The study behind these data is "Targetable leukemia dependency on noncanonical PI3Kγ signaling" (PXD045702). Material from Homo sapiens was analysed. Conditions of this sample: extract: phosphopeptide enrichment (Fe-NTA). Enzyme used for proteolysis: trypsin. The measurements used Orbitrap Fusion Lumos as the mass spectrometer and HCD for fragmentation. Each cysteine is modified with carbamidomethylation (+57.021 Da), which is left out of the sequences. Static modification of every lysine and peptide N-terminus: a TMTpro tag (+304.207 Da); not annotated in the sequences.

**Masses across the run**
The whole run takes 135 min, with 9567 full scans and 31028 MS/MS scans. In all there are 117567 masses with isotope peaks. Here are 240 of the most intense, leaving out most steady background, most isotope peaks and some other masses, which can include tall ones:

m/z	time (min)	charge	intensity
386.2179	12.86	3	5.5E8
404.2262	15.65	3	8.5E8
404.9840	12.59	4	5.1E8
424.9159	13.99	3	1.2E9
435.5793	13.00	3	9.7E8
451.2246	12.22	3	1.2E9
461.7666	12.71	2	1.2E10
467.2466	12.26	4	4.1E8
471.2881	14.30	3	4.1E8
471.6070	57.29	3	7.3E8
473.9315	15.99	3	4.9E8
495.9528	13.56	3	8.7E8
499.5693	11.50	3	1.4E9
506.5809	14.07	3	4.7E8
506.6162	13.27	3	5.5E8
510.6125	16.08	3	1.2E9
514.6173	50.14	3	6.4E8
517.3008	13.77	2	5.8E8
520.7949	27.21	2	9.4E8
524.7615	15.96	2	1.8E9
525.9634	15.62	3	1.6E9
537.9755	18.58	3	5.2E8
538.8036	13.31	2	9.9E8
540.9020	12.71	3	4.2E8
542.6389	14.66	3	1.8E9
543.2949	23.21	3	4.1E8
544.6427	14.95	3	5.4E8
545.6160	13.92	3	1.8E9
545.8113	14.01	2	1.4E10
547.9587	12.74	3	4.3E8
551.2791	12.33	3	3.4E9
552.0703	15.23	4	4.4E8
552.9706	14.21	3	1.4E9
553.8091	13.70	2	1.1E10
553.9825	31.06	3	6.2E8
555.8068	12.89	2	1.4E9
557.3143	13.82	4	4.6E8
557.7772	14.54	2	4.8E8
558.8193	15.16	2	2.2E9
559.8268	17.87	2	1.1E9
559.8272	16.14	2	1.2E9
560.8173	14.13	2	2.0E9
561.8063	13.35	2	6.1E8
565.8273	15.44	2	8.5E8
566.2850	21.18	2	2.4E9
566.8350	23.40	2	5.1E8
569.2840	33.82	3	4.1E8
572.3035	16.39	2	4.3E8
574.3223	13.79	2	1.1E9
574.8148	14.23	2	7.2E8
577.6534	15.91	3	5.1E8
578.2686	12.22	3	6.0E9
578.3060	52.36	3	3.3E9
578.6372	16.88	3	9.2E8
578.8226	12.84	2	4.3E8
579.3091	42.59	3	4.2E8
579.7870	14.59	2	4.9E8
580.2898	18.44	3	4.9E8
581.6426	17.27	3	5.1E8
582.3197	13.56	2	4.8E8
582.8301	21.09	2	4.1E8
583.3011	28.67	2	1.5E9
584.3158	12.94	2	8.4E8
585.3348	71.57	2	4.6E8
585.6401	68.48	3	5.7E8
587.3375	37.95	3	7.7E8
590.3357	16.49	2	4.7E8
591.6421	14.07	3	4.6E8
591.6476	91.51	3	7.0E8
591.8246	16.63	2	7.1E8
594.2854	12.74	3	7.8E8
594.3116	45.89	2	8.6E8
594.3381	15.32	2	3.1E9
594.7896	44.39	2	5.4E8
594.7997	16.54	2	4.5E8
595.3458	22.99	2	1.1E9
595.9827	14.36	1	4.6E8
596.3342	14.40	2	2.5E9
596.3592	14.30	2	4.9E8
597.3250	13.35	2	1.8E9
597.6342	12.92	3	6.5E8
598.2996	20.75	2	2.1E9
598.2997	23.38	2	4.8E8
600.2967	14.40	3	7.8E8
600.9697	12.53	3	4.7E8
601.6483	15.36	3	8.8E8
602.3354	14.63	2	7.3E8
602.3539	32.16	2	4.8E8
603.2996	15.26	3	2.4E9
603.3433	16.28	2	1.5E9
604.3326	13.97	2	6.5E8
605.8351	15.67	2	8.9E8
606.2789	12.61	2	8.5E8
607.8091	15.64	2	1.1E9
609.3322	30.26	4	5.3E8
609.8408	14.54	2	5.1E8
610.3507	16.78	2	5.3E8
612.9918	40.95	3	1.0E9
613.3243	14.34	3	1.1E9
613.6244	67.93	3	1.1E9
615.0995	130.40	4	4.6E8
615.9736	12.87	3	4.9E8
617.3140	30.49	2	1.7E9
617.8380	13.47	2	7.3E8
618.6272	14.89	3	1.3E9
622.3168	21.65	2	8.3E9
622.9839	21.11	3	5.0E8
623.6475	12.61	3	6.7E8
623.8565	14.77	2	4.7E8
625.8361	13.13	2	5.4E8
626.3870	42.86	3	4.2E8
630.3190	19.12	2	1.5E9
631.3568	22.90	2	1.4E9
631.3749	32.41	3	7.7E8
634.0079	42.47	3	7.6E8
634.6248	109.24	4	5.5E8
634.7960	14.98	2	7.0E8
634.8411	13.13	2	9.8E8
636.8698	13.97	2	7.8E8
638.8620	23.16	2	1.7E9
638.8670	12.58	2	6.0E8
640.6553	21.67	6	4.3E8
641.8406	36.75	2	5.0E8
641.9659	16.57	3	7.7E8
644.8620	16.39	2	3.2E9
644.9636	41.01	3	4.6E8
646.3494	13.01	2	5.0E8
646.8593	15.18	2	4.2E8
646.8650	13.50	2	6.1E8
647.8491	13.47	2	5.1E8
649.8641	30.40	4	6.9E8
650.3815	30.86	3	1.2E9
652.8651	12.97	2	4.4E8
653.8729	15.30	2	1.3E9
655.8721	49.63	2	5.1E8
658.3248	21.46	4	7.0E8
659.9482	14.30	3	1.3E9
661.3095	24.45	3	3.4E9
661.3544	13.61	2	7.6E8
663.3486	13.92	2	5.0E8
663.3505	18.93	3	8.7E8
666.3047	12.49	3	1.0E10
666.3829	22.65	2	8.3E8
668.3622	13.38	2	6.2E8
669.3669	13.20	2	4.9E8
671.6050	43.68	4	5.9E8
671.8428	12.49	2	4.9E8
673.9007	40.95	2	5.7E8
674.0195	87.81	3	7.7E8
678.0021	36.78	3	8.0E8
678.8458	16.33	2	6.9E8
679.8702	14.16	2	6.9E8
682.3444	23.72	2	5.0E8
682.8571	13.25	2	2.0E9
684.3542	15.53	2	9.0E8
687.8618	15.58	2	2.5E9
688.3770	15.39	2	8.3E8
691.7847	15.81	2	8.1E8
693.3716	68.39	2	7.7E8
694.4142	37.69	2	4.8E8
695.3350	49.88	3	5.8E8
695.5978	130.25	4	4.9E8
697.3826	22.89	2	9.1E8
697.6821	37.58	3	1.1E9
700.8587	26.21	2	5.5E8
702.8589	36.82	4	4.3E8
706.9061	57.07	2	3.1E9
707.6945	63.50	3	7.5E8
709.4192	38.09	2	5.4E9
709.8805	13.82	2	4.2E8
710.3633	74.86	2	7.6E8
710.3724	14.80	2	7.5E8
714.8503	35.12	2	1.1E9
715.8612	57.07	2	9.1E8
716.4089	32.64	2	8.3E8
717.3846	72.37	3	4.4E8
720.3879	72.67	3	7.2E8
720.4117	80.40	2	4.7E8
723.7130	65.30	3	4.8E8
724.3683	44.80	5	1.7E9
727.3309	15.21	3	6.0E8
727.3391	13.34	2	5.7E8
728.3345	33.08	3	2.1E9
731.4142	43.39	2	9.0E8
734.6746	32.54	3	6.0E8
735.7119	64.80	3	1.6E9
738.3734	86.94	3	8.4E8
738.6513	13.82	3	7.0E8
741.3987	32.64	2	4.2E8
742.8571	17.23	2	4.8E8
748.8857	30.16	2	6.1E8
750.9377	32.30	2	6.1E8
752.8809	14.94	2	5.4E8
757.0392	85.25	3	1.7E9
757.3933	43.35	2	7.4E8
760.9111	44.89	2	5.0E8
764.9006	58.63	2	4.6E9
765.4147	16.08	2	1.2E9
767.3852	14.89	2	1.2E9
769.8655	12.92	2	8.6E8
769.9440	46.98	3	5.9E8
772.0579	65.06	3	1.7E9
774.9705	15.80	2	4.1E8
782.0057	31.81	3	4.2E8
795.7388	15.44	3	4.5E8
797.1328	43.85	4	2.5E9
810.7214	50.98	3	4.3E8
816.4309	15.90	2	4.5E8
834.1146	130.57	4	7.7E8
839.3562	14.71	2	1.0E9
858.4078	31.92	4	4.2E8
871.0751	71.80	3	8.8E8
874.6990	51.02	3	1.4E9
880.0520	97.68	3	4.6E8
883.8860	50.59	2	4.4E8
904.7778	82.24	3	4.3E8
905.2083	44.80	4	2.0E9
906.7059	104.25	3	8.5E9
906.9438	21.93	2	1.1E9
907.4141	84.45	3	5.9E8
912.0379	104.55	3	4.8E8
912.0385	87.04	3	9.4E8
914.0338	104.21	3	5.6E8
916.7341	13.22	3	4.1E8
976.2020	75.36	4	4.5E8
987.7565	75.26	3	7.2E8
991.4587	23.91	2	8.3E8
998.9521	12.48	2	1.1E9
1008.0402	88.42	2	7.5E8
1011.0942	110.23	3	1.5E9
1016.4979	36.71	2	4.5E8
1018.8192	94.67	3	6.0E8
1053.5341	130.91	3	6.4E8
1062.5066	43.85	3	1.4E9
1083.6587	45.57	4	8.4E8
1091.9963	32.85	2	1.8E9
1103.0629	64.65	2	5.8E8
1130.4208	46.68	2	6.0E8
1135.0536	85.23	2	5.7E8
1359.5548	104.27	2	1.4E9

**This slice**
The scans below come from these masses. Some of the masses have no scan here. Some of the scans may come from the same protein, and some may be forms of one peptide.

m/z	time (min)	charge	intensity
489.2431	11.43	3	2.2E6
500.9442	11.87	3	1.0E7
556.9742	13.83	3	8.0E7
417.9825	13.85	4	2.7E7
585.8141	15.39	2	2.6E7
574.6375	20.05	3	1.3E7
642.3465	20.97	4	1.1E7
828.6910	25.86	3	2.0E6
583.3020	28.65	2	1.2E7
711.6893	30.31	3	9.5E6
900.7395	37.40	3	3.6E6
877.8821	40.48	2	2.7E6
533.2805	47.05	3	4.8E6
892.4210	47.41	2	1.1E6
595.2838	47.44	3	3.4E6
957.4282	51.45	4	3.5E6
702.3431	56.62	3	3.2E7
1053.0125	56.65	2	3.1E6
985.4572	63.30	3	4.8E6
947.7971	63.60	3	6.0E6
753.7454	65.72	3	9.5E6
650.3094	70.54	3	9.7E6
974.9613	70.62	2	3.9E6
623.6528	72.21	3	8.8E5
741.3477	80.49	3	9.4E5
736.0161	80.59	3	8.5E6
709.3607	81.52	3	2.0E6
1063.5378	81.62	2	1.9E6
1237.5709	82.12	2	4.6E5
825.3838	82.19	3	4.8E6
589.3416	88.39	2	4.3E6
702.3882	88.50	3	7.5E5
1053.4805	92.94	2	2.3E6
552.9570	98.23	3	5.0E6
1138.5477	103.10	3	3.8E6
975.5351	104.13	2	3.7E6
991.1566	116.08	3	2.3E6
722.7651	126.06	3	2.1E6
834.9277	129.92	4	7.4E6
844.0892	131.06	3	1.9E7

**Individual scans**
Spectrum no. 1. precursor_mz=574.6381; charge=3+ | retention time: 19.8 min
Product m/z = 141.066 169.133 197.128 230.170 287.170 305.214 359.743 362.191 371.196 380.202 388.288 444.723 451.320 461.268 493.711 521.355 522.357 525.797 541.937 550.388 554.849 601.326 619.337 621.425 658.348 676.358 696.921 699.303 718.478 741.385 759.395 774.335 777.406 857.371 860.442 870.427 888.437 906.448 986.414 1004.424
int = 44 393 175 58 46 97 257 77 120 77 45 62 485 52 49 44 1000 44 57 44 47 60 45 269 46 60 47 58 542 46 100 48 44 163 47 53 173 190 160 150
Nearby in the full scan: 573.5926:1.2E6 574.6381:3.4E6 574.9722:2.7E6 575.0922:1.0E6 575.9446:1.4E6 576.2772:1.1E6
Top candidate: S(ph)SGTGTEPVAK - tentative, 50%; or SS(ph)GTGTEPVAK - tentative, 45%
From: Aftiphilin (AFTPH, Q6ULP2)
Labelled peaks for the first candidate: 169.13 int(PV-CO); 197.13 int(PV); 305.21 whole tag; 359.74 y4++; 451.32 y1; 461.27 b2-H3PO4; 522.36 y2; 619.34 b4-H3PO4; 621.43 y3; 676.36 b5-H3PO4; 699.30 b4-H2O; 718.48 y4; 774.34 b5; 777.41 b6-H3PO4; 857.37 b6-H2O; 906.45 b7-H3PO4; 986.41 b7-H2O; 1004.42 b7

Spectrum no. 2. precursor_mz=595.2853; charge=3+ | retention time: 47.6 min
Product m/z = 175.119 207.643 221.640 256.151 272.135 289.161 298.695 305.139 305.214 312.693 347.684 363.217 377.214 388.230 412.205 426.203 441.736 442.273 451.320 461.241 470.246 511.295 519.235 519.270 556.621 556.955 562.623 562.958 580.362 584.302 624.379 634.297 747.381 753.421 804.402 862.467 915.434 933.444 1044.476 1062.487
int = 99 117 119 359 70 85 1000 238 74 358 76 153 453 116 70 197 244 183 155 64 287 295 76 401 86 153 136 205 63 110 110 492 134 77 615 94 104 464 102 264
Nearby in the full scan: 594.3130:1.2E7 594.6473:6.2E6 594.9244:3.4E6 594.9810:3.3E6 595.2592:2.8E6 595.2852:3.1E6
Top candidate: HS(ph)LEEGLDMVNR - firm, 99%
From: PABIR family member 2 (PABIR2, Q7Z309)
Labelled peaks: 175.12 y1; 221.64 b1++; 256.15 b2-H3PO4++; 272.14 y2-NH3; 289.16 y2; 305.14 b2++; 305.21 whole tag; 312.69 b3-H3PO4++; 377.21 b4-H3PO4++; 388.23 y3; 426.20 b4++; 441.74 b5-H3PO4++; 442.27 b1; 470.25 b6-H3PO4++; 511.30 b2-H3PO4; 519.24 b6++; 519.27 y4; 562.62 parent-H3PO4+++; 562.96 parent-H3PO4+++ isotope; 584.30 b8-H3PO4++; 624.38 b3-H3PO4; 634.30 y5; 747.38 y6; 753.42 b4-H3PO4; 804.40 y7; 915.43 y8-H2O; 933.44 y8; 1044.48 y9-H2O; 1062.49 y9

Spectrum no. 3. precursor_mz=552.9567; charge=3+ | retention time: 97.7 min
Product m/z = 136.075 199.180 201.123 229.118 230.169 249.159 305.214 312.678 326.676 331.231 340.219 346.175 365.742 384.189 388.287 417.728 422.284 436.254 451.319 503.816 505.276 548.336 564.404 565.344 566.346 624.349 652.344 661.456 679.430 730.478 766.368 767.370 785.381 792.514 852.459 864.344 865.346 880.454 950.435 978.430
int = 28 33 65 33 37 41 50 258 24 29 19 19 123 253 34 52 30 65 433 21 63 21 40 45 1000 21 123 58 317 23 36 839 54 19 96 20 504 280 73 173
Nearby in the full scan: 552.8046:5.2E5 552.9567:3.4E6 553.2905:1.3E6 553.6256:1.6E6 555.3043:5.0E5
Top candidate: MS(ph)FDIIDK - firm, 99%
From: SURP and G-patch domain-containing protein 2 (SUGP2, Q8IX01)
Labelled peaks: 201.12 int(DI-CO); 229.12 int(DI); 305.21 whole tag; 340.22 y3++; 436.25 b1; 451.32 y1; 505.28 b2-H3PO4; 548.34 y2-H2O; 566.35 y2; 652.34 b3-H3PO4; 679.43 y3; 767.37 b4-H3PO4; 792.51 y4; 865.35 b4; 880.45 b5-H3PO4; 950.44 a5; 978.43 b5

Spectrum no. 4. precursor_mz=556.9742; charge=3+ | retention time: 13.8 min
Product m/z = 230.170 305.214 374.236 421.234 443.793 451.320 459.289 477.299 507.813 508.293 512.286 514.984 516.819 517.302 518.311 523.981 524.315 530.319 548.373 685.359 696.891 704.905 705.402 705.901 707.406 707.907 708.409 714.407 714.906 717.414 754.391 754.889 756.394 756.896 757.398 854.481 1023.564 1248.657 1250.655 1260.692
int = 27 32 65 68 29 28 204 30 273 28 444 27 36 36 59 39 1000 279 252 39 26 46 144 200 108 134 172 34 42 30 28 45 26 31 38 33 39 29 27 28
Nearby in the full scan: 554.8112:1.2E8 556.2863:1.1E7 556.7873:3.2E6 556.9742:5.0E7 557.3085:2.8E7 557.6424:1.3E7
Top candidate: HQDRLS(ph)PK - firm, 99%
From: Isoform 2 of Coiled-coil domain-containing protein 50 (CCDC50, Q8IVM0-2)
Labelled peaks: 305.21 whole tag; 421.23 b4++; 443.79 y5-H3PO4++; 451.32 y1; 512.29 b6-H3PO4++; 524.32 parent-H3PO4+++; 548.37 y2; 685.36 b3; 1023.56 b6-H3PO4

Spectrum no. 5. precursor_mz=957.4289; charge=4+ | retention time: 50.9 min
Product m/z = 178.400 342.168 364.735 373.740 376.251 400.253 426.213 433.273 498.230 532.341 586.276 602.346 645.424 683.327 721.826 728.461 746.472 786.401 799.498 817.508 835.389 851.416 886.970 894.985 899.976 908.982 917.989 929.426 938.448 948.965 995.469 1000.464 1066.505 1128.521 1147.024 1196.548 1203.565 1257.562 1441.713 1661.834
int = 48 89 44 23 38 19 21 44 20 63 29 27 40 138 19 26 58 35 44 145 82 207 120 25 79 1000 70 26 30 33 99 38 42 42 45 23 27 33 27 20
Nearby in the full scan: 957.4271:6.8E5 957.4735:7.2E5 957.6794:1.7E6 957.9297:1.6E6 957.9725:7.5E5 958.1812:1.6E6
Top candidate: QVLTAPGS(ph)AGQPRSEDEDS(ph)LEEAGSPAPGPCPR - speculative, 35%; or QVLTAPGS(ph)AGQPRS(ph)EDEDSLEEAGSPAPGPCPR - speculative, 35%; or QVLTAPGSAGQPRS(ph)EDEDS(ph)LEEAGSPAPGPCPR - speculative, 20%
From: Kelch domain-containing protein 4 (KLHDC4, Q8TBB5)
Labelled peaks for the first candidate: 342.17 y6++; 426.21 y8++; 433.27 b1; 532.34 b2; 586.28 y5; 645.42 b3; 683.33 y6; 728.46 b4-H2O; 746.47 b4; 799.50 b5-H2O; 817.51 b5; 851.42 y8; 938.45 y9; 995.47 y10; 1066.51 y11

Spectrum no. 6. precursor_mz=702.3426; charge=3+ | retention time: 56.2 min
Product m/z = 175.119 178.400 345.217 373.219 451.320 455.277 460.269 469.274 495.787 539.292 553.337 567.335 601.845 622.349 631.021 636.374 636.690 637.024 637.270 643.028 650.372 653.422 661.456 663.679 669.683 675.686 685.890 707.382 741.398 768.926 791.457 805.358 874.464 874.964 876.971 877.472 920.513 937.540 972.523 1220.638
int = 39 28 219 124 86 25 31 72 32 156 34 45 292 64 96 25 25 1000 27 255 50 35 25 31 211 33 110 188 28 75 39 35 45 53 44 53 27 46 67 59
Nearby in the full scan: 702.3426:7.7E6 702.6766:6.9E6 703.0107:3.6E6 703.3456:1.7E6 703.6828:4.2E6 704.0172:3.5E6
Top candidate: RIDFTPVS(ph)PAPS(ph)PTR - firm, 99%
From: PABIR family member 2 (PABIR2, Q7Z309)
Labelled peaks: 175.12 y1; 345.22 b3++; 373.22 y3; 460.27 b5-H2O++; 469.27 b5++; 539.29 y5-H3PO4; 567.34 b7++; 601.85 b8-H3PO4++; 637.27 y5; 650.37 b9-H3PO4++; 669.68 parent-H3PO4+++; 685.89 b10-H3PO4++; 707.38 y7-H3PO4; 805.36 y7; 920.51 b5-NH3; 937.54 b5

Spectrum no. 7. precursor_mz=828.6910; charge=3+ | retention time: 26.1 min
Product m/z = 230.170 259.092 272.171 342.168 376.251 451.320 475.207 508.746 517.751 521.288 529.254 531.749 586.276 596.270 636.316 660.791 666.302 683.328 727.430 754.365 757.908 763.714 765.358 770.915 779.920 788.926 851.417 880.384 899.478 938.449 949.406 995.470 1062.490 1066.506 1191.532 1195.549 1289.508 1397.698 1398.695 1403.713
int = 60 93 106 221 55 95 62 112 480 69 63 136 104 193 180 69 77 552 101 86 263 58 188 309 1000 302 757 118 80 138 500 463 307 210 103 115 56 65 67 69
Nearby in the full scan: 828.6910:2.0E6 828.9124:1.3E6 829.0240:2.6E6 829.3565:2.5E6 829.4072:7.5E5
Top candidate: SEDEDS(ph)LEEAGSPAPGPCPR - firm, 99%
From: Kelch domain-containing protein 4 (KLHDC4, Q8TBB5)
Labelled peaks: 259.09 int(EE); 272.17 y2; 342.17 y6++; 521.29 b2; 529.25 y4; 586.28 y5; 636.32 b3; 666.30 y6-NH3; 683.33 y6; 754.37 y7; 765.36 b4; 851.42 y8; 880.38 b5; 938.45 y9; 949.41 b6-H3PO4; 995.47 y10; 1062.49 b7-H3PO4; 1066.51 y11; 1191.53 b8-H3PO4; 1195.55 y12; 1289.51 b8

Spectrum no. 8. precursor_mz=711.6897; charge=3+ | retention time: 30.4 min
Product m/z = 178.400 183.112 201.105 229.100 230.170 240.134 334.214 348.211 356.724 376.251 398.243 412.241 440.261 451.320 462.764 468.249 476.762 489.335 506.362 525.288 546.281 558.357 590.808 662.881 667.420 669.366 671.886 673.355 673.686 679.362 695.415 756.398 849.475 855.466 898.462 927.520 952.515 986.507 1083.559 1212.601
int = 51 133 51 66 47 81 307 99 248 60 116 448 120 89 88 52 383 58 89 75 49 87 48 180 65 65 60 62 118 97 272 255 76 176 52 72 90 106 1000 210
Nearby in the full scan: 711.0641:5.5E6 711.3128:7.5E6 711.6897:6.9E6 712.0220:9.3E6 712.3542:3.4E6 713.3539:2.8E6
Top candidate: ALS(ph)HQEPMVSTQPAPR - firm, 99%
From: RAS protein activator like-3 (RASAL3, Q86YV0)
Labelled peaks: 201.11 int(PM-CO); 229.10 int(PM); 348.21 b4-H3PO4++; 376.25 b1; 412.24 b5-H3PO4++; 440.26 y4; 476.76 b6-H3PO4++; 489.34 b2; 525.29 b7-H3PO4++; 558.36 b3-H3PO4; 590.81 b8-H3PO4++; 669.37 y6; 695.42 b4-H3PO4; 756.40 y7; 855.47 y8; 952.52 b6-H3PO4; 986.51 y9; 1083.56 y10; 1212.60 y11

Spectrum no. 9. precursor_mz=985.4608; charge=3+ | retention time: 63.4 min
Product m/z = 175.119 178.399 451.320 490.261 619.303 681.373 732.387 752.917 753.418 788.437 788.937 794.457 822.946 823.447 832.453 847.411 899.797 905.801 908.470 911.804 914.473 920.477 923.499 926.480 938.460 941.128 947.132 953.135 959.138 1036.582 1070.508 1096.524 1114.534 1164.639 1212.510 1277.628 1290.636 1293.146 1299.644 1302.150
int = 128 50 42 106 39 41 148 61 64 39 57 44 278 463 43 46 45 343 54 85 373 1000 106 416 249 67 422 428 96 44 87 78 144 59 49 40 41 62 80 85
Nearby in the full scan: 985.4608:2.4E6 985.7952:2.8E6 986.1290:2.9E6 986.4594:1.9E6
Top candidate: STSTLEIQPSRAS(ph)PTS(ph)DIESVER - fair, 80%; or STSTLEIQPSRAS(ph)PT(ph)SDIESVER - speculative, 15%
From: DDB1- and CUL4-associated factor 5 (DCAF5, Q96JK2)
Labelled peaks for the first candidate: 175.12 y1; 490.26 y4; 619.30 y5; 681.37 b4; 732.39 y6; 752.92 b11++; 753.42 b11++ isotope; 788.44 b12++; 788.94 b12++ isotope; 794.46 b5; 822.95 b13-H3PO4++; 823.45 b13-H3PO4++ isotope; 847.41 y7; 923.50 b6; 1036.58 b7; 1114.53 y10-H3PO4; 1164.64 b8; 1212.51 y10

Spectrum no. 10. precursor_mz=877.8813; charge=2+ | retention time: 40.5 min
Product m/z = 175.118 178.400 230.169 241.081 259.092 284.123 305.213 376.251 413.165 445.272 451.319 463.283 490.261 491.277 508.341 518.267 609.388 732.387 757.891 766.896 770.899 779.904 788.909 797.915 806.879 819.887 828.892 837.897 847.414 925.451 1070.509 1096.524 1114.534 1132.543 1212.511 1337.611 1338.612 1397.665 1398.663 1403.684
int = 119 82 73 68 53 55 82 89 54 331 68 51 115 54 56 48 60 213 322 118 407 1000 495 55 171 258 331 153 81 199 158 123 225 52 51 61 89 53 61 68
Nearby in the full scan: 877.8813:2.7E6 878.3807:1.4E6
Top candidate: AS(ph)PTS(ph)DIESVER - fair, 80%; or AS(ph)PT(ph)SDIESVER - speculative, 15%
From: DDB1- and CUL4-associated factor 5 (DCAF5, Q96JK2)
Labelled peaks for the first candidate: 175.12 y1; 305.21 whole tag; 376.25 b1; 445.27 b2-H3PO4; 490.26 y4; 732.39 y6; 828.89 parent-H3PO4++; 847.41 y7; 1114.53 y10-H3PO4; 1212.51 y10

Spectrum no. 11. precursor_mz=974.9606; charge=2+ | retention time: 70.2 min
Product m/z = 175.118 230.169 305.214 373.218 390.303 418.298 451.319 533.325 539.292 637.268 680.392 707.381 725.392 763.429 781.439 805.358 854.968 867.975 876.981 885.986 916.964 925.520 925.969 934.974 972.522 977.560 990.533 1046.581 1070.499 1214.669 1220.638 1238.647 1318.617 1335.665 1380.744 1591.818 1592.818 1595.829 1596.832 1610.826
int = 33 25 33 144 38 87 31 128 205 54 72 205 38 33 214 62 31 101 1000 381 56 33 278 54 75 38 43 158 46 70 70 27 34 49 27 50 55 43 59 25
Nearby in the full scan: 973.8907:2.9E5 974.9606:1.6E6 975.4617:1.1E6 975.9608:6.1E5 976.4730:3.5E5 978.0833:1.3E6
Relative to scan 6, this peptide measures about 156.10 Da lighter. Shared peaks include that scan's y1, y3, y5 and y7. Moved by the same mass: that scan's b5 to 781.44 (b4 here).
Top candidate: IDFTPVS(ph)PAPS(ph)PTR - firm, 99%
From: PABIR family member 2 (PABIR2, Q7Z309)
Labelled peaks: 175.12 y1; 305.21 whole tag; 373.22 y3; 390.30 a1; 418.30 b1; 533.33 b2; 539.29 y5-H3PO4; 637.27 y5; 680.39 b3; 707.38 y7-H3PO4; 763.43 b4-H2O; 781.44 b4; 805.36 y7; 925.97 parent-H3PO4++; 977.56 b6; 1046.58 b7-H3PO4; 1070.50 y10-H3PO4; 1214.67 b9-H3PO4; 1318.62 y12-H3PO4

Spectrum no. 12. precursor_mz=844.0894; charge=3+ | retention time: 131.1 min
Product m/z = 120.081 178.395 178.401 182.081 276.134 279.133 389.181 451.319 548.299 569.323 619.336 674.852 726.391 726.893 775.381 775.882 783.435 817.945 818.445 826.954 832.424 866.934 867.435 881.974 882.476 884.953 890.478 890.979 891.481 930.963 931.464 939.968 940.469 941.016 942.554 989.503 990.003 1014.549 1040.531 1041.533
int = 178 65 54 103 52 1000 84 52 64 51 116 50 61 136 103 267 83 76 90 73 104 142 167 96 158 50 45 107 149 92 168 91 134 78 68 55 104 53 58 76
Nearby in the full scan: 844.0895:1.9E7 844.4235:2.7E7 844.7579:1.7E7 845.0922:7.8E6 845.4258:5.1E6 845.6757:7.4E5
Top candidate: SSS(ph)APLIHGLSDLSQVFQPY - tentative, 50%; or SS(ph)SAPLIHGLSDLSQVFQPY - speculative, 25%; or S(ph)SSAPLIHGLSDLSQVFQPY - speculative, 10%
From: PABIR family member 2 (PABIR2, Q7Z309)
Labelled peaks for the first candidate: 120.08 imm F; 182.08 y1; 279.13 y2; 389.18 y3-H2O; 548.30 b3-H3PO4; 619.34 b4-H3PO4; 726.39 b12-H3PO4++; 775.38 b12++; 890.48 b15-H3PO4++; 930.96 b15-NH3++; 931.46 b15-NH3++ isotope; 942.55 b7-H3PO4; 1040.53 b7

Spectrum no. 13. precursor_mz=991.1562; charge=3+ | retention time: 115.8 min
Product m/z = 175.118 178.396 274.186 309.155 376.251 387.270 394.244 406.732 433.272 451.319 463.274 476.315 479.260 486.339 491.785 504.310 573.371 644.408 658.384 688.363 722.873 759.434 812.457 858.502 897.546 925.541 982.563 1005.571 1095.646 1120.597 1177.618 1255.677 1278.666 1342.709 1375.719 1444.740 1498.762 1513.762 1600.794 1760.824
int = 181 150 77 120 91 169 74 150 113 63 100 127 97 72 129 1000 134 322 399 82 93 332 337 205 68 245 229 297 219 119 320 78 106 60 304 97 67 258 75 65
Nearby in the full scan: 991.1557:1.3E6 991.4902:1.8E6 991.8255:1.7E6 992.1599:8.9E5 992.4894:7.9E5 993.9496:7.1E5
Top candidate: AGAPGPGLGLCSSS(ph)PTGDFVDASVLVR - firm, 98%
From: Putative EP400-like protein (EP400P1, Q6ZTU2)
Labelled peaks: 175.12 y1; 274.19 y2; 309.16 int(PGPG); 376.25 b1; 387.27 y3; 433.27 b2; 476.32 a3; 479.26 int(PGPGLG); 486.34 y4; 504.31 b3; 573.37 y5; 644.41 y6; 658.38 b5; 688.36 y13++; 722.87 y14-H3PO4++; 759.43 y7; 812.46 b7; 858.50 y8; 897.55 a8; 925.54 b8; 982.56 b9; 1005.57 y9; 1095.65 b10; 1120.60 y10; 1177.62 y11; 1255.68 b11; 1278.67 y12; 1342.71 b12; 1375.72 y13; 1444.74 y14-H3PO4; 1498.76 b14-H3PO4

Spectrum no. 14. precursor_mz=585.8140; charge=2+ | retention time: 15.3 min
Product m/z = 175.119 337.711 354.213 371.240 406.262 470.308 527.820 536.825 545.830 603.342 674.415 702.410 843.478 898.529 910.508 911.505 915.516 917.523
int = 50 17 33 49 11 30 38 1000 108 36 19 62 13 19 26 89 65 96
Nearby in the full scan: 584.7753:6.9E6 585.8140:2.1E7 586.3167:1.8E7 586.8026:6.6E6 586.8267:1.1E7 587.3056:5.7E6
Top candidate: TQS(ph)VPVR - firm, 98%
From: RAS protein activator like-3 (RASAL3, Q86YV0)
Labelled peaks: 175.12 y1; 354.21 y3-NH3; 371.24 y3; 406.26 b1; 470.31 y4; 536.83 parent-H3PO4++; 603.34 b3-H3PO4; 702.41 b4-H3PO4; 898.53 b6-H3PO4

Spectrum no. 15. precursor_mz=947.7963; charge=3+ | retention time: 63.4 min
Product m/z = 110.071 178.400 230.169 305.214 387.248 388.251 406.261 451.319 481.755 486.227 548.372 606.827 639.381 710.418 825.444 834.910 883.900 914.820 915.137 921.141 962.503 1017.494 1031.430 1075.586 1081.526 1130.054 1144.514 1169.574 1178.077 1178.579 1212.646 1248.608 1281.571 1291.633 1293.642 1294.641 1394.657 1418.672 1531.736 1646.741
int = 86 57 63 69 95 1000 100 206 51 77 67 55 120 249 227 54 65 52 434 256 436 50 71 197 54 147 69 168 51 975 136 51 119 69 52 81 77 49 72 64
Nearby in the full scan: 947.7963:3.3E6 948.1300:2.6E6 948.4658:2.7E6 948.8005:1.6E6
Top candidate: T(ph)PPFSESEEQLHLHDAGMK - firm, 98%
From: Isoform 2 of Coiled-coil domain-containing protein 50 (CCDC50, Q8IVM0-2)
Labelled peaks: 110.07 imm H; 305.21 whole tag; 451.32 y1; 481.76 y6++; 486.23 b1; 606.83 y8++; 639.38 y3; 710.42 y4; 825.44 y5; 834.91 b12-H3PO4++; 883.90 b12++; 915.14 parent-H3PO4+++; 962.50 y6; 1017.49 b15-H3PO4++; 1075.59 y7; 1081.53 y16++; 1130.05 y17++; 1169.57 y18-H2O++; 1178.58 y18++; 1212.65 y8; 1418.67 b10-H3PO4

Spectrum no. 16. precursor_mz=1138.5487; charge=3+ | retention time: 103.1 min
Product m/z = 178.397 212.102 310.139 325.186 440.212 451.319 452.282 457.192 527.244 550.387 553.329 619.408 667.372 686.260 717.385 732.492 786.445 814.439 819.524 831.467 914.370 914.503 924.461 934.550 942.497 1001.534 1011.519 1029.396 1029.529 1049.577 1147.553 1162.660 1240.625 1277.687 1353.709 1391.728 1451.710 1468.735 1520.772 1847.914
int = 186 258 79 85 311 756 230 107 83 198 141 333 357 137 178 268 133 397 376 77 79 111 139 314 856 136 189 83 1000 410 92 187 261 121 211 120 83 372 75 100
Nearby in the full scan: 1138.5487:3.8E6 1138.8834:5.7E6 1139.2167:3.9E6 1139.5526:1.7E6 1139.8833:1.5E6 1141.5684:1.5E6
Top candidate: FTNFQSPNIDPTEENDLDDSLS(ph)VK - firm, 99%
From: Aftiphilin (AFTPH, Q6ULP2)
Labelled peaks: 212.10 int(PN); 325.19 int(PNI); 440.21 int(PNID); 451.32 y1; 452.28 b1; 457.19 int(PTEE); 550.39 y2; 553.33 b2; 619.41 y3-H3PO4; 667.37 b3; 686.26 int(PTEEND); 717.39 y3; 732.49 y4-H3PO4; 786.45 a4; 814.44 b4; 819.52 y5-H3PO4; 914.50 a5; 924.46 y14-H3PO4++; 934.55 y6-H3PO4; 942.50 b5; 1001.53 a6; 1011.52 b6-H2O; 1029.53 b6; 1049.58 y7-H3PO4; 1147.55 y7; 1162.66 y8-H3PO4; 1240.63 b8; 1277.69 y9-H3PO4; 1353.71 b9; 1391.73 y10-H3PO4; 1451.71 b10-NH3; 1468.74 b10; 1520.77 y11-H3PO4; 1847.91 y14-H3PO4

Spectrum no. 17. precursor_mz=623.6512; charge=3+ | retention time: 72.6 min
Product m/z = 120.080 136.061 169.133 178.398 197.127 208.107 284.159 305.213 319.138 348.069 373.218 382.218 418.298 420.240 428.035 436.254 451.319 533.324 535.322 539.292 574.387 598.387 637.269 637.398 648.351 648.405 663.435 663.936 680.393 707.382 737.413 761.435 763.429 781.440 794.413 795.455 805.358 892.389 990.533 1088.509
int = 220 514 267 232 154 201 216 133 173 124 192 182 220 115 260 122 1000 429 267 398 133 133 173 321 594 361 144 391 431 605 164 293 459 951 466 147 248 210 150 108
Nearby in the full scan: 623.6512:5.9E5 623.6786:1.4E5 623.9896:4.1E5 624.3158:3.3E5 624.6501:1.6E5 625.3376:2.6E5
Against scan 11, the neutral mass is about 79.97 Da lighter. Shared peaks include that scan's b1, b2, b3, b4, y3, y5 and y7.
Top candidate: IDFTPVSPAPS(ph)PTR - good, 95%
From: PABIR family member 2 (PABIR2, Q7Z309)
Labelled peaks: 120.08 imm F; 169.13 int(PV-CO); 197.13 int(PV); 284.16 int(PVS); 305.21 whole tag; 319.14 y5++; 373.22 y3; 418.30 b1; 533.32 b2; 539.29 y5-H3PO4; 637.27 y5; 680.39 b3; 707.38 y7-H3PO4; 763.43 b4-H2O; 781.44 b4; 794.41 y8-H3PO4; 805.36 y7; 892.39 y8; 990.53 y10-H3PO4; 1088.51 y10

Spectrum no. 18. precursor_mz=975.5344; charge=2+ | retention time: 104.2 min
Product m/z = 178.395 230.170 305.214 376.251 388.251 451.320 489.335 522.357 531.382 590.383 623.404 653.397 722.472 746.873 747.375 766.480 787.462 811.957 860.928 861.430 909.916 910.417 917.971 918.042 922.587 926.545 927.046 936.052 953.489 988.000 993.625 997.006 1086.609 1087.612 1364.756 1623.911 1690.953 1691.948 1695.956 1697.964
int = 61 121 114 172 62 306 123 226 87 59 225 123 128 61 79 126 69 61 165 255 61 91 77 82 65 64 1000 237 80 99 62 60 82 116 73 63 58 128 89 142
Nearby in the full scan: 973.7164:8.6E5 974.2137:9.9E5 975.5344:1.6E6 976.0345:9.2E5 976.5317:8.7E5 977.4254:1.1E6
Top candidate: AITGAS(ph)LADIMAK - firm, 98%
From: Large ribosomal subunit protein eL24 (RPL24, P83731)
Labelled peaks: 305.21 whole tag; 376.25 b1; 451.32 y1; 489.34 b2; 522.36 y2; 590.38 b3; 653.40 y3; 766.48 y4; 787.46 b6-H3PO4; 926.55 parent-H3PO4++; 1086.61 b9-H3PO4

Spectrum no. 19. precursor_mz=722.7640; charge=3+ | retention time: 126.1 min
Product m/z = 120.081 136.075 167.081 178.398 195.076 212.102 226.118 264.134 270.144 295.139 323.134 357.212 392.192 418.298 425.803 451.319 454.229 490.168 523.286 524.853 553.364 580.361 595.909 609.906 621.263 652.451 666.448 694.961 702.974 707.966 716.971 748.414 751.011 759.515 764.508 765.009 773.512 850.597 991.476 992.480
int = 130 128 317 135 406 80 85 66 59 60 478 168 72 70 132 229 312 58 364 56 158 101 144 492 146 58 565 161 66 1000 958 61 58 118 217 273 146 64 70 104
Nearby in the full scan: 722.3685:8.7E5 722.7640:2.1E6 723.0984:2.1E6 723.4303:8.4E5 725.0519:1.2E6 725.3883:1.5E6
Top candidate: IKPTGLLTIPS(ph)PQI - firm, 99%
From: TBC domain-containing protein kinase-like protein (TBCK, Q8TEA7)
Labelled peaks: 226.12 int(PQ); 357.21 y3; 418.30 b1; 425.80 b2++; 490.17 int(PS(ph)PQ); 523.29 y5-H3PO4; 524.85 b4++; 553.36 b5++; 609.91 b6++; 621.26 y5; 666.45 b7++; 707.97 b8-H2O++; 716.97 b8++; 764.51 b9-H2O++; 765.01 b9-H2O++ isotope; 773.51 b9++; 850.60 b2

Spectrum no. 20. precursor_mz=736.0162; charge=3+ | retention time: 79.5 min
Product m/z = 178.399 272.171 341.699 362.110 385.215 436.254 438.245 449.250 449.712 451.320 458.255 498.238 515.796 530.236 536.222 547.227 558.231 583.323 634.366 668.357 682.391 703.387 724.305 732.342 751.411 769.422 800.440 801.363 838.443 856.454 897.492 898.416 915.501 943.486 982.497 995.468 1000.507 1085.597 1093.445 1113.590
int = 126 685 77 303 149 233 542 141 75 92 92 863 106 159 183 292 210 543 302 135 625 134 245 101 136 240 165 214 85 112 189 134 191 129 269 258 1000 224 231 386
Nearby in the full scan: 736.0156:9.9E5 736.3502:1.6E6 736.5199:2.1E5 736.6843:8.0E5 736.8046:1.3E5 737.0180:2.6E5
Top candidate: MFVSSSGLPPS(ph)PVPS(ph)PR - firm, 99%
From: PABIR family member 2 (PABIR2, Q7Z309)
Labelled peaks: 272.17 y2; 362.11 int(PPS(ph)); 436.25 b1; 438.25 y4-H3PO4; 449.71 y8-H3PO4++; 498.24 y9-H3PO4++; 536.22 y4; 547.23 y9++; 558.23 int(PPS(ph)PV); 583.32 b2; 634.37 y6-H3PO4; 682.39 b3; 732.34 y6; 751.41 b4-H2O; 769.42 b4; 801.36 y7-H3PO4; 838.44 b5-H2O; 856.45 b5; 898.42 y8-H3PO4; 943.49 b6; 982.50 b7-H2O; 995.47 y9-H3PO4; 1000.51 b7; 1085.60 a8; 1093.45 y9; 1113.59 b8

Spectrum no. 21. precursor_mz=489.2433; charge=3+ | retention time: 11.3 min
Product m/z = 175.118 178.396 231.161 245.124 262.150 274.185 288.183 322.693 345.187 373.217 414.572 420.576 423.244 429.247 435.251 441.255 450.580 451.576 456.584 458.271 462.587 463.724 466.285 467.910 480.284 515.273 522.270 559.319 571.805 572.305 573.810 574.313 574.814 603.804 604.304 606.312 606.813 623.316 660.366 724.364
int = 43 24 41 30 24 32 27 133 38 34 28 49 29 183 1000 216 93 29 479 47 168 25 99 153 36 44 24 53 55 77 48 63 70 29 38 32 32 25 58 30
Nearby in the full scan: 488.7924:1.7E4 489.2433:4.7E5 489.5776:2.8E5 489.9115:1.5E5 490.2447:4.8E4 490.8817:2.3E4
Top candidate: RNS(ph)TTIM(ox)SR - firm, 99%
From: PABIR family member 2 (PABIR2, Q7Z309)
Labelled peaks: 175.12 y1; 231.16 b1++; 245.12 y2-NH3; 262.15 y2; 288.18 b2++; 322.69 b3-H3PO4++; 345.19 y3-CH4SO; 373.22 b4-H3PO4++; 456.58 parent-H3PO4+++; 458.27 y4-CH4SO; 463.72 b5-H2O++; 467.91 parent-CH4SO+++; 480.28 b6-H3PO4++; 522.27 y4; 559.32 y5-CH4SO; 623.32 y5; 660.37 y6-CH4SO; 724.36 y6

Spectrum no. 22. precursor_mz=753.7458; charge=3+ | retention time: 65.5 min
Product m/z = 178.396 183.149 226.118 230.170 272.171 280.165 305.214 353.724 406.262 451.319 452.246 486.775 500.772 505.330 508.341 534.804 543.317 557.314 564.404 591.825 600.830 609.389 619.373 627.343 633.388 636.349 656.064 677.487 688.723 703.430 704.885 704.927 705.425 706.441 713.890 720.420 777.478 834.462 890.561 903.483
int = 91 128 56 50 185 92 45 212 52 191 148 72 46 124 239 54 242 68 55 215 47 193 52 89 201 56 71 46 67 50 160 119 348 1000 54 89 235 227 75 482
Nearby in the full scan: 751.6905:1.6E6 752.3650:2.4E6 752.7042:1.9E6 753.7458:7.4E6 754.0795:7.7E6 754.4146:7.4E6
Top candidate: TVQSNS(ph)PISALAPTGK - firm, 99%
From: Vesicle-associated membrane protein-associated protein B/C (VAPB, O95292)
Labelled peaks: 305.21 whole tag; 353.72 y4++; 406.26 b1; 451.32 y1; 505.33 b2; 508.34 y2; 609.39 y3; 633.39 b3; 706.44 y4; 720.42 b4; 777.48 y5; 834.46 b5; 890.56 y6; 903.48 b6-H3PO4

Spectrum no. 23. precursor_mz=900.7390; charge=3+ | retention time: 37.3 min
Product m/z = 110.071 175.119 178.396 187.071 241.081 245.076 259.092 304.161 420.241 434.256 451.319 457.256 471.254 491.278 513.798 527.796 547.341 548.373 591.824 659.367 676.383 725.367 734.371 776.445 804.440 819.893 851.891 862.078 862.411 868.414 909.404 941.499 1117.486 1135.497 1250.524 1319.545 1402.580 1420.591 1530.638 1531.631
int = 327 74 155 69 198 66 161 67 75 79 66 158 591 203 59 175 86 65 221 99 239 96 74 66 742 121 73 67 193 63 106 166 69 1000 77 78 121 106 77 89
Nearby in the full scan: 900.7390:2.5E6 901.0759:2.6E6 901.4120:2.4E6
Top candidate: ELEQHIQTS(ph)DPENFQSEER - good, 90%; or ELEQHIQT(ph)SDPENFQSEER - speculative, 10%
From: Ubiquitin carboxyl-terminal hydrolase 47 (USP47, Q96K76)
Labelled peaks for the first candidate: 110.07 imm H; 175.12 y1; 241.08 int(EE-H2O); 259.09 int(EE); 304.16 y2; 434.26 b1; 471.25 b5++; 527.80 b6++; 547.34 b2; 591.82 b7++; 676.38 b3; 734.37 b10-H3PO4++; 776.45 a4; 804.44 b4; 909.40 y7; 941.50 b5; 1117.49 y9-H2O; 1135.50 y9; 1250.52 y10; 1319.55 y11-H3PO4; 1420.59 y12-H3PO4

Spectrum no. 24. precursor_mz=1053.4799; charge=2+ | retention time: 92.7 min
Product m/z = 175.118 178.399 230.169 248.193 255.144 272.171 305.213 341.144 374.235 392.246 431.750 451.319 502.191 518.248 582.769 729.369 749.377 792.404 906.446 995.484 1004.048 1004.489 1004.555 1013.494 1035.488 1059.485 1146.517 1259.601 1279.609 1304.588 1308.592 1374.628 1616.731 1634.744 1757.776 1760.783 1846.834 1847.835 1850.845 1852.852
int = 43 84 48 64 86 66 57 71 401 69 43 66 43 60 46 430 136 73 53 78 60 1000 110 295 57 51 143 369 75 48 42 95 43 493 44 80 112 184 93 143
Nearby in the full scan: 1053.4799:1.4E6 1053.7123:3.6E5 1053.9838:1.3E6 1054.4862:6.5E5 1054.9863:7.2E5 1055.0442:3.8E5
Top candidate: S(ph)PYDISNTDYFFPR - firm, 99%
From: Interleukin-6 receptor subunit alpha (IL6R, P08887)
Labelled peaks: 175.12 y1; 255.14 y2-NH3; 272.17 y2; 305.21 whole tag; 729.37 y5; 749.38 b4-H3PO4; 1004.49 parent-H3PO4++; 1059.49 y8; 1146.52 y9; 1259.60 y10; 1279.61 b9-H3PO4; 1374.63 y11; 1616.73 y13-H2O; 1634.74 y13

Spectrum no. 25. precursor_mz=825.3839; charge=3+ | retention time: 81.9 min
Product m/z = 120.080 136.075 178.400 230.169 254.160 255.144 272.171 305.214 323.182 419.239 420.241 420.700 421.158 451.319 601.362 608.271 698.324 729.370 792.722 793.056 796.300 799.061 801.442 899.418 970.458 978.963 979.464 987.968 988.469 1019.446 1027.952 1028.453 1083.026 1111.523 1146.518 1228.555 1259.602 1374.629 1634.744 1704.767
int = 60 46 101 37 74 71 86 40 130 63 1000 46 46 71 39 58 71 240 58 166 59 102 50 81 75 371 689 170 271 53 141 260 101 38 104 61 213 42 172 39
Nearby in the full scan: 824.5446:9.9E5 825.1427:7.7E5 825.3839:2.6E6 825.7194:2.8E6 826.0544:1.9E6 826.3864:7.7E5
Relative to scan 24, this peptide measures about 368.18 Da heavier. Recurring here: scan 24's y2, y5, y9, y10, y11 and y13.
Top candidate: DPRS(ph)PYDISNTDYFFPR - firm, 99%
From: Interleukin-6 receptor subunit alpha (IL6R, P08887)
Labelled peaks: 120.08 imm F; 136.08 imm Y; 254.16 y2-H2O; 255.14 y2-NH3; 272.17 y2; 305.21 whole tag; 419.24 y3; 420.24 b1; 420.70 b4++; 421.16 int(PRS(ph)); 608.27 b7++; 729.37 y5; 792.72 parent-H3PO4+++; 796.30 int(PRS(ph)PYD); 978.96 y16-H3PO4++; 979.46 b14-H3PO4++; 1019.45 b14-H2O++; 1027.95 y16++; 1028.45 b14++; 1146.52 y9; 1259.60 y10; 1374.63 y11; 1634.74 y13

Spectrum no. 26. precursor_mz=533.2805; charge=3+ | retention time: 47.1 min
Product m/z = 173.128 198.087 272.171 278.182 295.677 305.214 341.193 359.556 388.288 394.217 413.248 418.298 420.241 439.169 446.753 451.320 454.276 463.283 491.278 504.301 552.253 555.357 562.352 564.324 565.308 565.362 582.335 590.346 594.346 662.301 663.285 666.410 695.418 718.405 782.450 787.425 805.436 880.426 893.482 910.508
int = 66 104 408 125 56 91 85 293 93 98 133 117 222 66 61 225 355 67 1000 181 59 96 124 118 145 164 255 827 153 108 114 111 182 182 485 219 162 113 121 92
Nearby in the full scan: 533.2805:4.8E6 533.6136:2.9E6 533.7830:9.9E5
Top candidate: DAVQSLQLS(ph)PR - firm, 99%
From: RAS protein activator like-3 (RASAL3, Q86YV0)
Labelled peaks: 272.17 y2; 305.21 whole tag; 341.19 y3-H3PO4; 420.24 b1; 439.17 y3; 454.28 y4-H3PO4; 463.28 a2; 491.28 b2; 552.25 y4; 562.35 a3; 582.34 y5-H3PO4; 590.35 b3; 662.30 y5-H2O; 663.29 y5-NH3; 695.42 y6-H3PO4; 718.41 b4; 782.45 y7-H3PO4; 787.43 b5-H2O; 805.44 b5; 880.43 y7; 910.51 y8-H3PO4

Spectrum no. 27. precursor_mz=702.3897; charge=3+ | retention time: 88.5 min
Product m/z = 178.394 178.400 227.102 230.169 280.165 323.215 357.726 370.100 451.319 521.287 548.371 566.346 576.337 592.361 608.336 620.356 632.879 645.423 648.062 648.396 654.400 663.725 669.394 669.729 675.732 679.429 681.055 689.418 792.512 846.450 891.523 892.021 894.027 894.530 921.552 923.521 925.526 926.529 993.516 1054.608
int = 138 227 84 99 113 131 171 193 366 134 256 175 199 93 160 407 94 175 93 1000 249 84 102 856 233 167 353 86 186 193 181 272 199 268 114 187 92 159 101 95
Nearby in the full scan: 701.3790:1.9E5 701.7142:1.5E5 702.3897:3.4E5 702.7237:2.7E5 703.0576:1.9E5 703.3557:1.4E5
Compared with scan 3, the neutral mass is about 448.30 Da heavier. Shared peaks include scan 3's y1, y2, y3 and y4.
Top candidate: KM(ox)S(ph)FDIIDK - firm, 99%
From: SURP and G-patch domain-containing protein 2 (SUGP2, Q8IX01)
Labelled peaks: 451.32 y1; 566.35 y2; 608.34 b5-H3PO4++; 669.73 parent-H3PO4+++; 679.43 y3; 681.06 parent-CH4SO+++; 792.51 y4; 1054.61 y6

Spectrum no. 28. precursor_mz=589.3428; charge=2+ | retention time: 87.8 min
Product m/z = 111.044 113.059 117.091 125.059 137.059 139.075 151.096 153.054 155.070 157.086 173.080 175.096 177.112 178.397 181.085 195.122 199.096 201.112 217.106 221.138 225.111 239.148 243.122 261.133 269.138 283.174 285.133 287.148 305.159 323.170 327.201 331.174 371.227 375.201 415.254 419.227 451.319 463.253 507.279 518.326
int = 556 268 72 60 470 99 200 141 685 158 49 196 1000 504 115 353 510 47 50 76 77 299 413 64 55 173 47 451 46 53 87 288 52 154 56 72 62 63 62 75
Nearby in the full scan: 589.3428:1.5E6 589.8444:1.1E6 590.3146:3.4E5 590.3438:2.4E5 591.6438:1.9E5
Top candidate: unidentified

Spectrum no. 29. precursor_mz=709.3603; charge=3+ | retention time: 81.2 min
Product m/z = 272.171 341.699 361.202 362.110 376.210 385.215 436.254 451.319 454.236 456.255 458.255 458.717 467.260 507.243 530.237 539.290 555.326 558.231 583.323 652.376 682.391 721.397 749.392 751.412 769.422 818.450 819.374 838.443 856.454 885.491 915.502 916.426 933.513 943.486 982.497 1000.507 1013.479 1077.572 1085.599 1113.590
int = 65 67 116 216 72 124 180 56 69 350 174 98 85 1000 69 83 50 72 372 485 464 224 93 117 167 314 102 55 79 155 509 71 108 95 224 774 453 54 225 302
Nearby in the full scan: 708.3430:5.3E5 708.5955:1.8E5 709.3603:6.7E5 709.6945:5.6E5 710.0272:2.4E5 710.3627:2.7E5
Relative to scan 20, this peptide measures about 79.97 Da lighter. Shared peaks include scan 20's b2, b3, b4, b5, b6, b7, b8 and y2. Moved by the same mass, divided by the ion's charge: that scan's y4 to 456.26, y6 to 652.38, y9 to 1013.48, y9++ to 507.24.
Top candidate: MFVSSSGLPPS(ph)PVPSPR - firm, 99%
From: PABIR family member 2 (PABIR2, Q7Z309)
Labelled peaks: 272.17 y2; 361.20 y7-H3PO4++; 362.11 int(PPS(ph)); 436.25 b1; 456.26 y4; 458.26 y9-H3PO4++; 458.72 y8++; 507.24 y9++; 555.33 y5; 558.23 int(PPS(ph)PV); 583.32 b2; 652.38 y6; 682.39 b3; 721.40 y7-H3PO4; 751.41 b4-H2O; 769.42 b4; 818.45 y8-H3PO4; 819.37 y7; 838.44 b5-H2O; 856.45 b5; 915.50 y9-H3PO4; 916.43 y8; 943.49 b6; 982.50 b7-H2O; 1000.51 b7; 1013.48 y9; 1085.60 y11-H3PO4; 1113.59 b8

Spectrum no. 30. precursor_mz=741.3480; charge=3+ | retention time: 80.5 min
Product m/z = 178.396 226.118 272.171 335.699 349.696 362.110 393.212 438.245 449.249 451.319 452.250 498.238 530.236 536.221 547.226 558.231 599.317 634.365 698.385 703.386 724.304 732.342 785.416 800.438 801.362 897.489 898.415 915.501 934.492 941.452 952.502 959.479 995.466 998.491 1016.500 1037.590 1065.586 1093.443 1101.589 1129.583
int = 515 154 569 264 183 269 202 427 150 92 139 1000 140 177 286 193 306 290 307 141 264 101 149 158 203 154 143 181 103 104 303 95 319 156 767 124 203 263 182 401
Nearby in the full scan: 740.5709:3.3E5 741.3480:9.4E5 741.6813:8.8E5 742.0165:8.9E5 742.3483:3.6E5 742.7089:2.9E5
Relative to scan 20, the neutral mass is about 16.00 Da heavier. Shared peaks include that scan's y2, y4, y6, y9 and y9++. Shifted by that mass: scan 20's b1 to 452.25, b2 to 599.32, b3 to 698.39, b4 to 785.42, b6 to 959.48.
Top candidate: M(ox)FVSSSGLPPS(ph)PVPS(ph)PR - firm, 99%
From: PABIR family member 2 (PABIR2, Q7Z309)
Labelled peaks: 272.17 y2; 362.11 int(PPS(ph)); 438.25 y4-H3PO4; 452.25 b1; 498.24 y9-H3PO4++; 536.22 y4; 547.23 y9++; 558.23 int(PPS(ph)PV); 599.32 b2; 634.37 y6-H3PO4; 698.39 b3; 732.34 y6; 785.42 b4; 801.36 y7-H3PO4; 898.42 y8-H3PO4; 952.50 b7-CH4SO; 959.48 b6; 995.47 y9-H3PO4; 998.49 b7-H2O; 1016.50 b7; 1065.59 b8-CH4SO; 1093.44 y9; 1101.59 a8; 1129.58 b8

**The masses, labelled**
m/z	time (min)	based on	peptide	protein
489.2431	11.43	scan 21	RNS(ph)TTIM(ox)SR	PABIR2
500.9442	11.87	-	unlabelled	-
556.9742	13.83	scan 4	HQDRLS(ph)PK	CCDC50
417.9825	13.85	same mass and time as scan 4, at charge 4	HQDRLS(ph)PK	CCDC50
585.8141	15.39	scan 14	TQS(ph)VPVR	RASAL3
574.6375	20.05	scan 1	S(ph)SGTGTEPVAK (site uncertain)	AFTPH
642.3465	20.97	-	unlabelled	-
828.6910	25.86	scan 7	SEDEDS(ph)LEEAGSPAPGPCPR	KLHDC4
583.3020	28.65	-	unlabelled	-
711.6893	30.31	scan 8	ALS(ph)HQEPMVSTQPAPR	RASAL3
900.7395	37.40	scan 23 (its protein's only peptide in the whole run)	ELEQHIQTS(ph)DPENFQSEER (site uncertain)	USP47 (rests on one peptide)
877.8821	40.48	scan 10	AS(ph)PTS(ph)DIESVER (site uncertain)	DCAF5
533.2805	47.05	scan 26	DAVQSLQLS(ph)PR	RASAL3
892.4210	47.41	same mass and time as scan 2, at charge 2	HS(ph)LEEGLDMVNR	PABIR2
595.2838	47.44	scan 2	HS(ph)LEEGLDMVNR	PABIR2
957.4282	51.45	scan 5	QVLTAPGS(ph)AGQPRSEDEDS(ph)LEEAGSPAPGPCPR (site uncertain)	KLHDC4
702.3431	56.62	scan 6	RIDFTPVS(ph)PAPS(ph)PTR	PABIR2
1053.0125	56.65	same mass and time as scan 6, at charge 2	RIDFTPVS(ph)PAPS(ph)PTR	PABIR2
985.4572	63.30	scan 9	STSTLEIQPSRAS(ph)PTS(ph)DIESVER (site uncertain)	DCAF5
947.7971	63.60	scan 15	T(ph)PPFSESEEQLHLHDAGMK	CCDC50
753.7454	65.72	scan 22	TVQSNS(ph)PISALAPTGK	VAPB
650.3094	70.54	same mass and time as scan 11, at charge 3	IDFTPVS(ph)PAPS(ph)PTR	PABIR2
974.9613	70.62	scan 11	IDFTPVS(ph)PAPS(ph)PTR	PABIR2
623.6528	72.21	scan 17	IDFTPVSPAPS(ph)PTR	PABIR2
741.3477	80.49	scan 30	M(ox)FVSSSGLPPS(ph)PVPS(ph)PR	PABIR2
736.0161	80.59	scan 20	MFVSSSGLPPS(ph)PVPS(ph)PR	PABIR2
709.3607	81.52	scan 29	MFVSSSGLPPS(ph)PVPSPR	PABIR2
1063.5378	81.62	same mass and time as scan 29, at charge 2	MFVSSSGLPPS(ph)PVPSPR	PABIR2
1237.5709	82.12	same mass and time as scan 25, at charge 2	DPRS(ph)PYDISNTDYFFPR	IL6R
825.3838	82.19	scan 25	DPRS(ph)PYDISNTDYFFPR	IL6R
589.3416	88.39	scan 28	unlabelled	-
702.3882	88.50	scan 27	KM(ox)S(ph)FDIIDK	SUGP2
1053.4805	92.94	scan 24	S(ph)PYDISNTDYFFPR	IL6R
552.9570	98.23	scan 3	MS(ph)FDIIDK	SUGP2
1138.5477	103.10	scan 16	FTNFQSPNIDPTEENDLDDSLS(ph)VK	AFTPH
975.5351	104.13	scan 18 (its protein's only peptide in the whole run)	AITGAS(ph)LADIMAK	RPL24 (rests on one peptide)
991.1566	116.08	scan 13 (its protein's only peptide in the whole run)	AGAPGPGLGLCSSS(ph)PTGDFVDASVLVR	EP400P1 (rests on one peptide)
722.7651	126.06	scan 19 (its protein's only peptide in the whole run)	IKPTGLLTIPS(ph)PQI	TBCK (rests on one peptide)
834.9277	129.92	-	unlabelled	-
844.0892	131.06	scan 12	SSS(ph)APLIHGLSDLSQVFQPY (site uncertain)	PABIR2

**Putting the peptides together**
- Scans 1 and 16: 2 peptides of Aftiphilin (AFTPH, Q6ULP2). These scans cover residues 390-413 and 517-527 of its 936 residues.
- Scans 2, 6, 11, 12, 17, 20, 21, 29 and 30: 6 peptides of PABIR family member 2 (PABIR2, Q7Z309). These scans cover residues 23-42, 48-68, 108-122 and 127-143 of its 247 residues.
- Scans 3 and 27: 2 peptides of SURP and G-patch domain-containing protein 2 (SUGP2, Q8IX01). These scans cover residues 313-321 of its 1082 residues.
- Scans 4 and 15: 2 peptides of Isoform 2 of Coiled-coil domain-containing protein 50 (CCDC50, Q8IVM0-2). These scans cover residues 271-278 and 310-328 of its 482 residues.
- Scans 5 and 7: 2 peptides of Kelch domain-containing protein 4 (KLHDC4, Q8TBB5). These scans cover residues 400-432 of its 520 residues.
- Scans 8, 14 and 26: 3 peptides of RAS protein activator like-3 (RASAL3, Q86YV0). These scans cover residues 49-64, 817-823 and 980-990 of its 1011 residues.
- Scans 9 and 10: 2 peptides of DDB1- and CUL4-associated factor 5 (DCAF5, Q96JK2). These scans cover residues 636-658 of its 942 residues.
- Scans 24 and 25: 2 peptides of Interleukin-6 receptor subunit alpha (IL6R, P08887). These scans cover residues 452-468 of its 468 residues.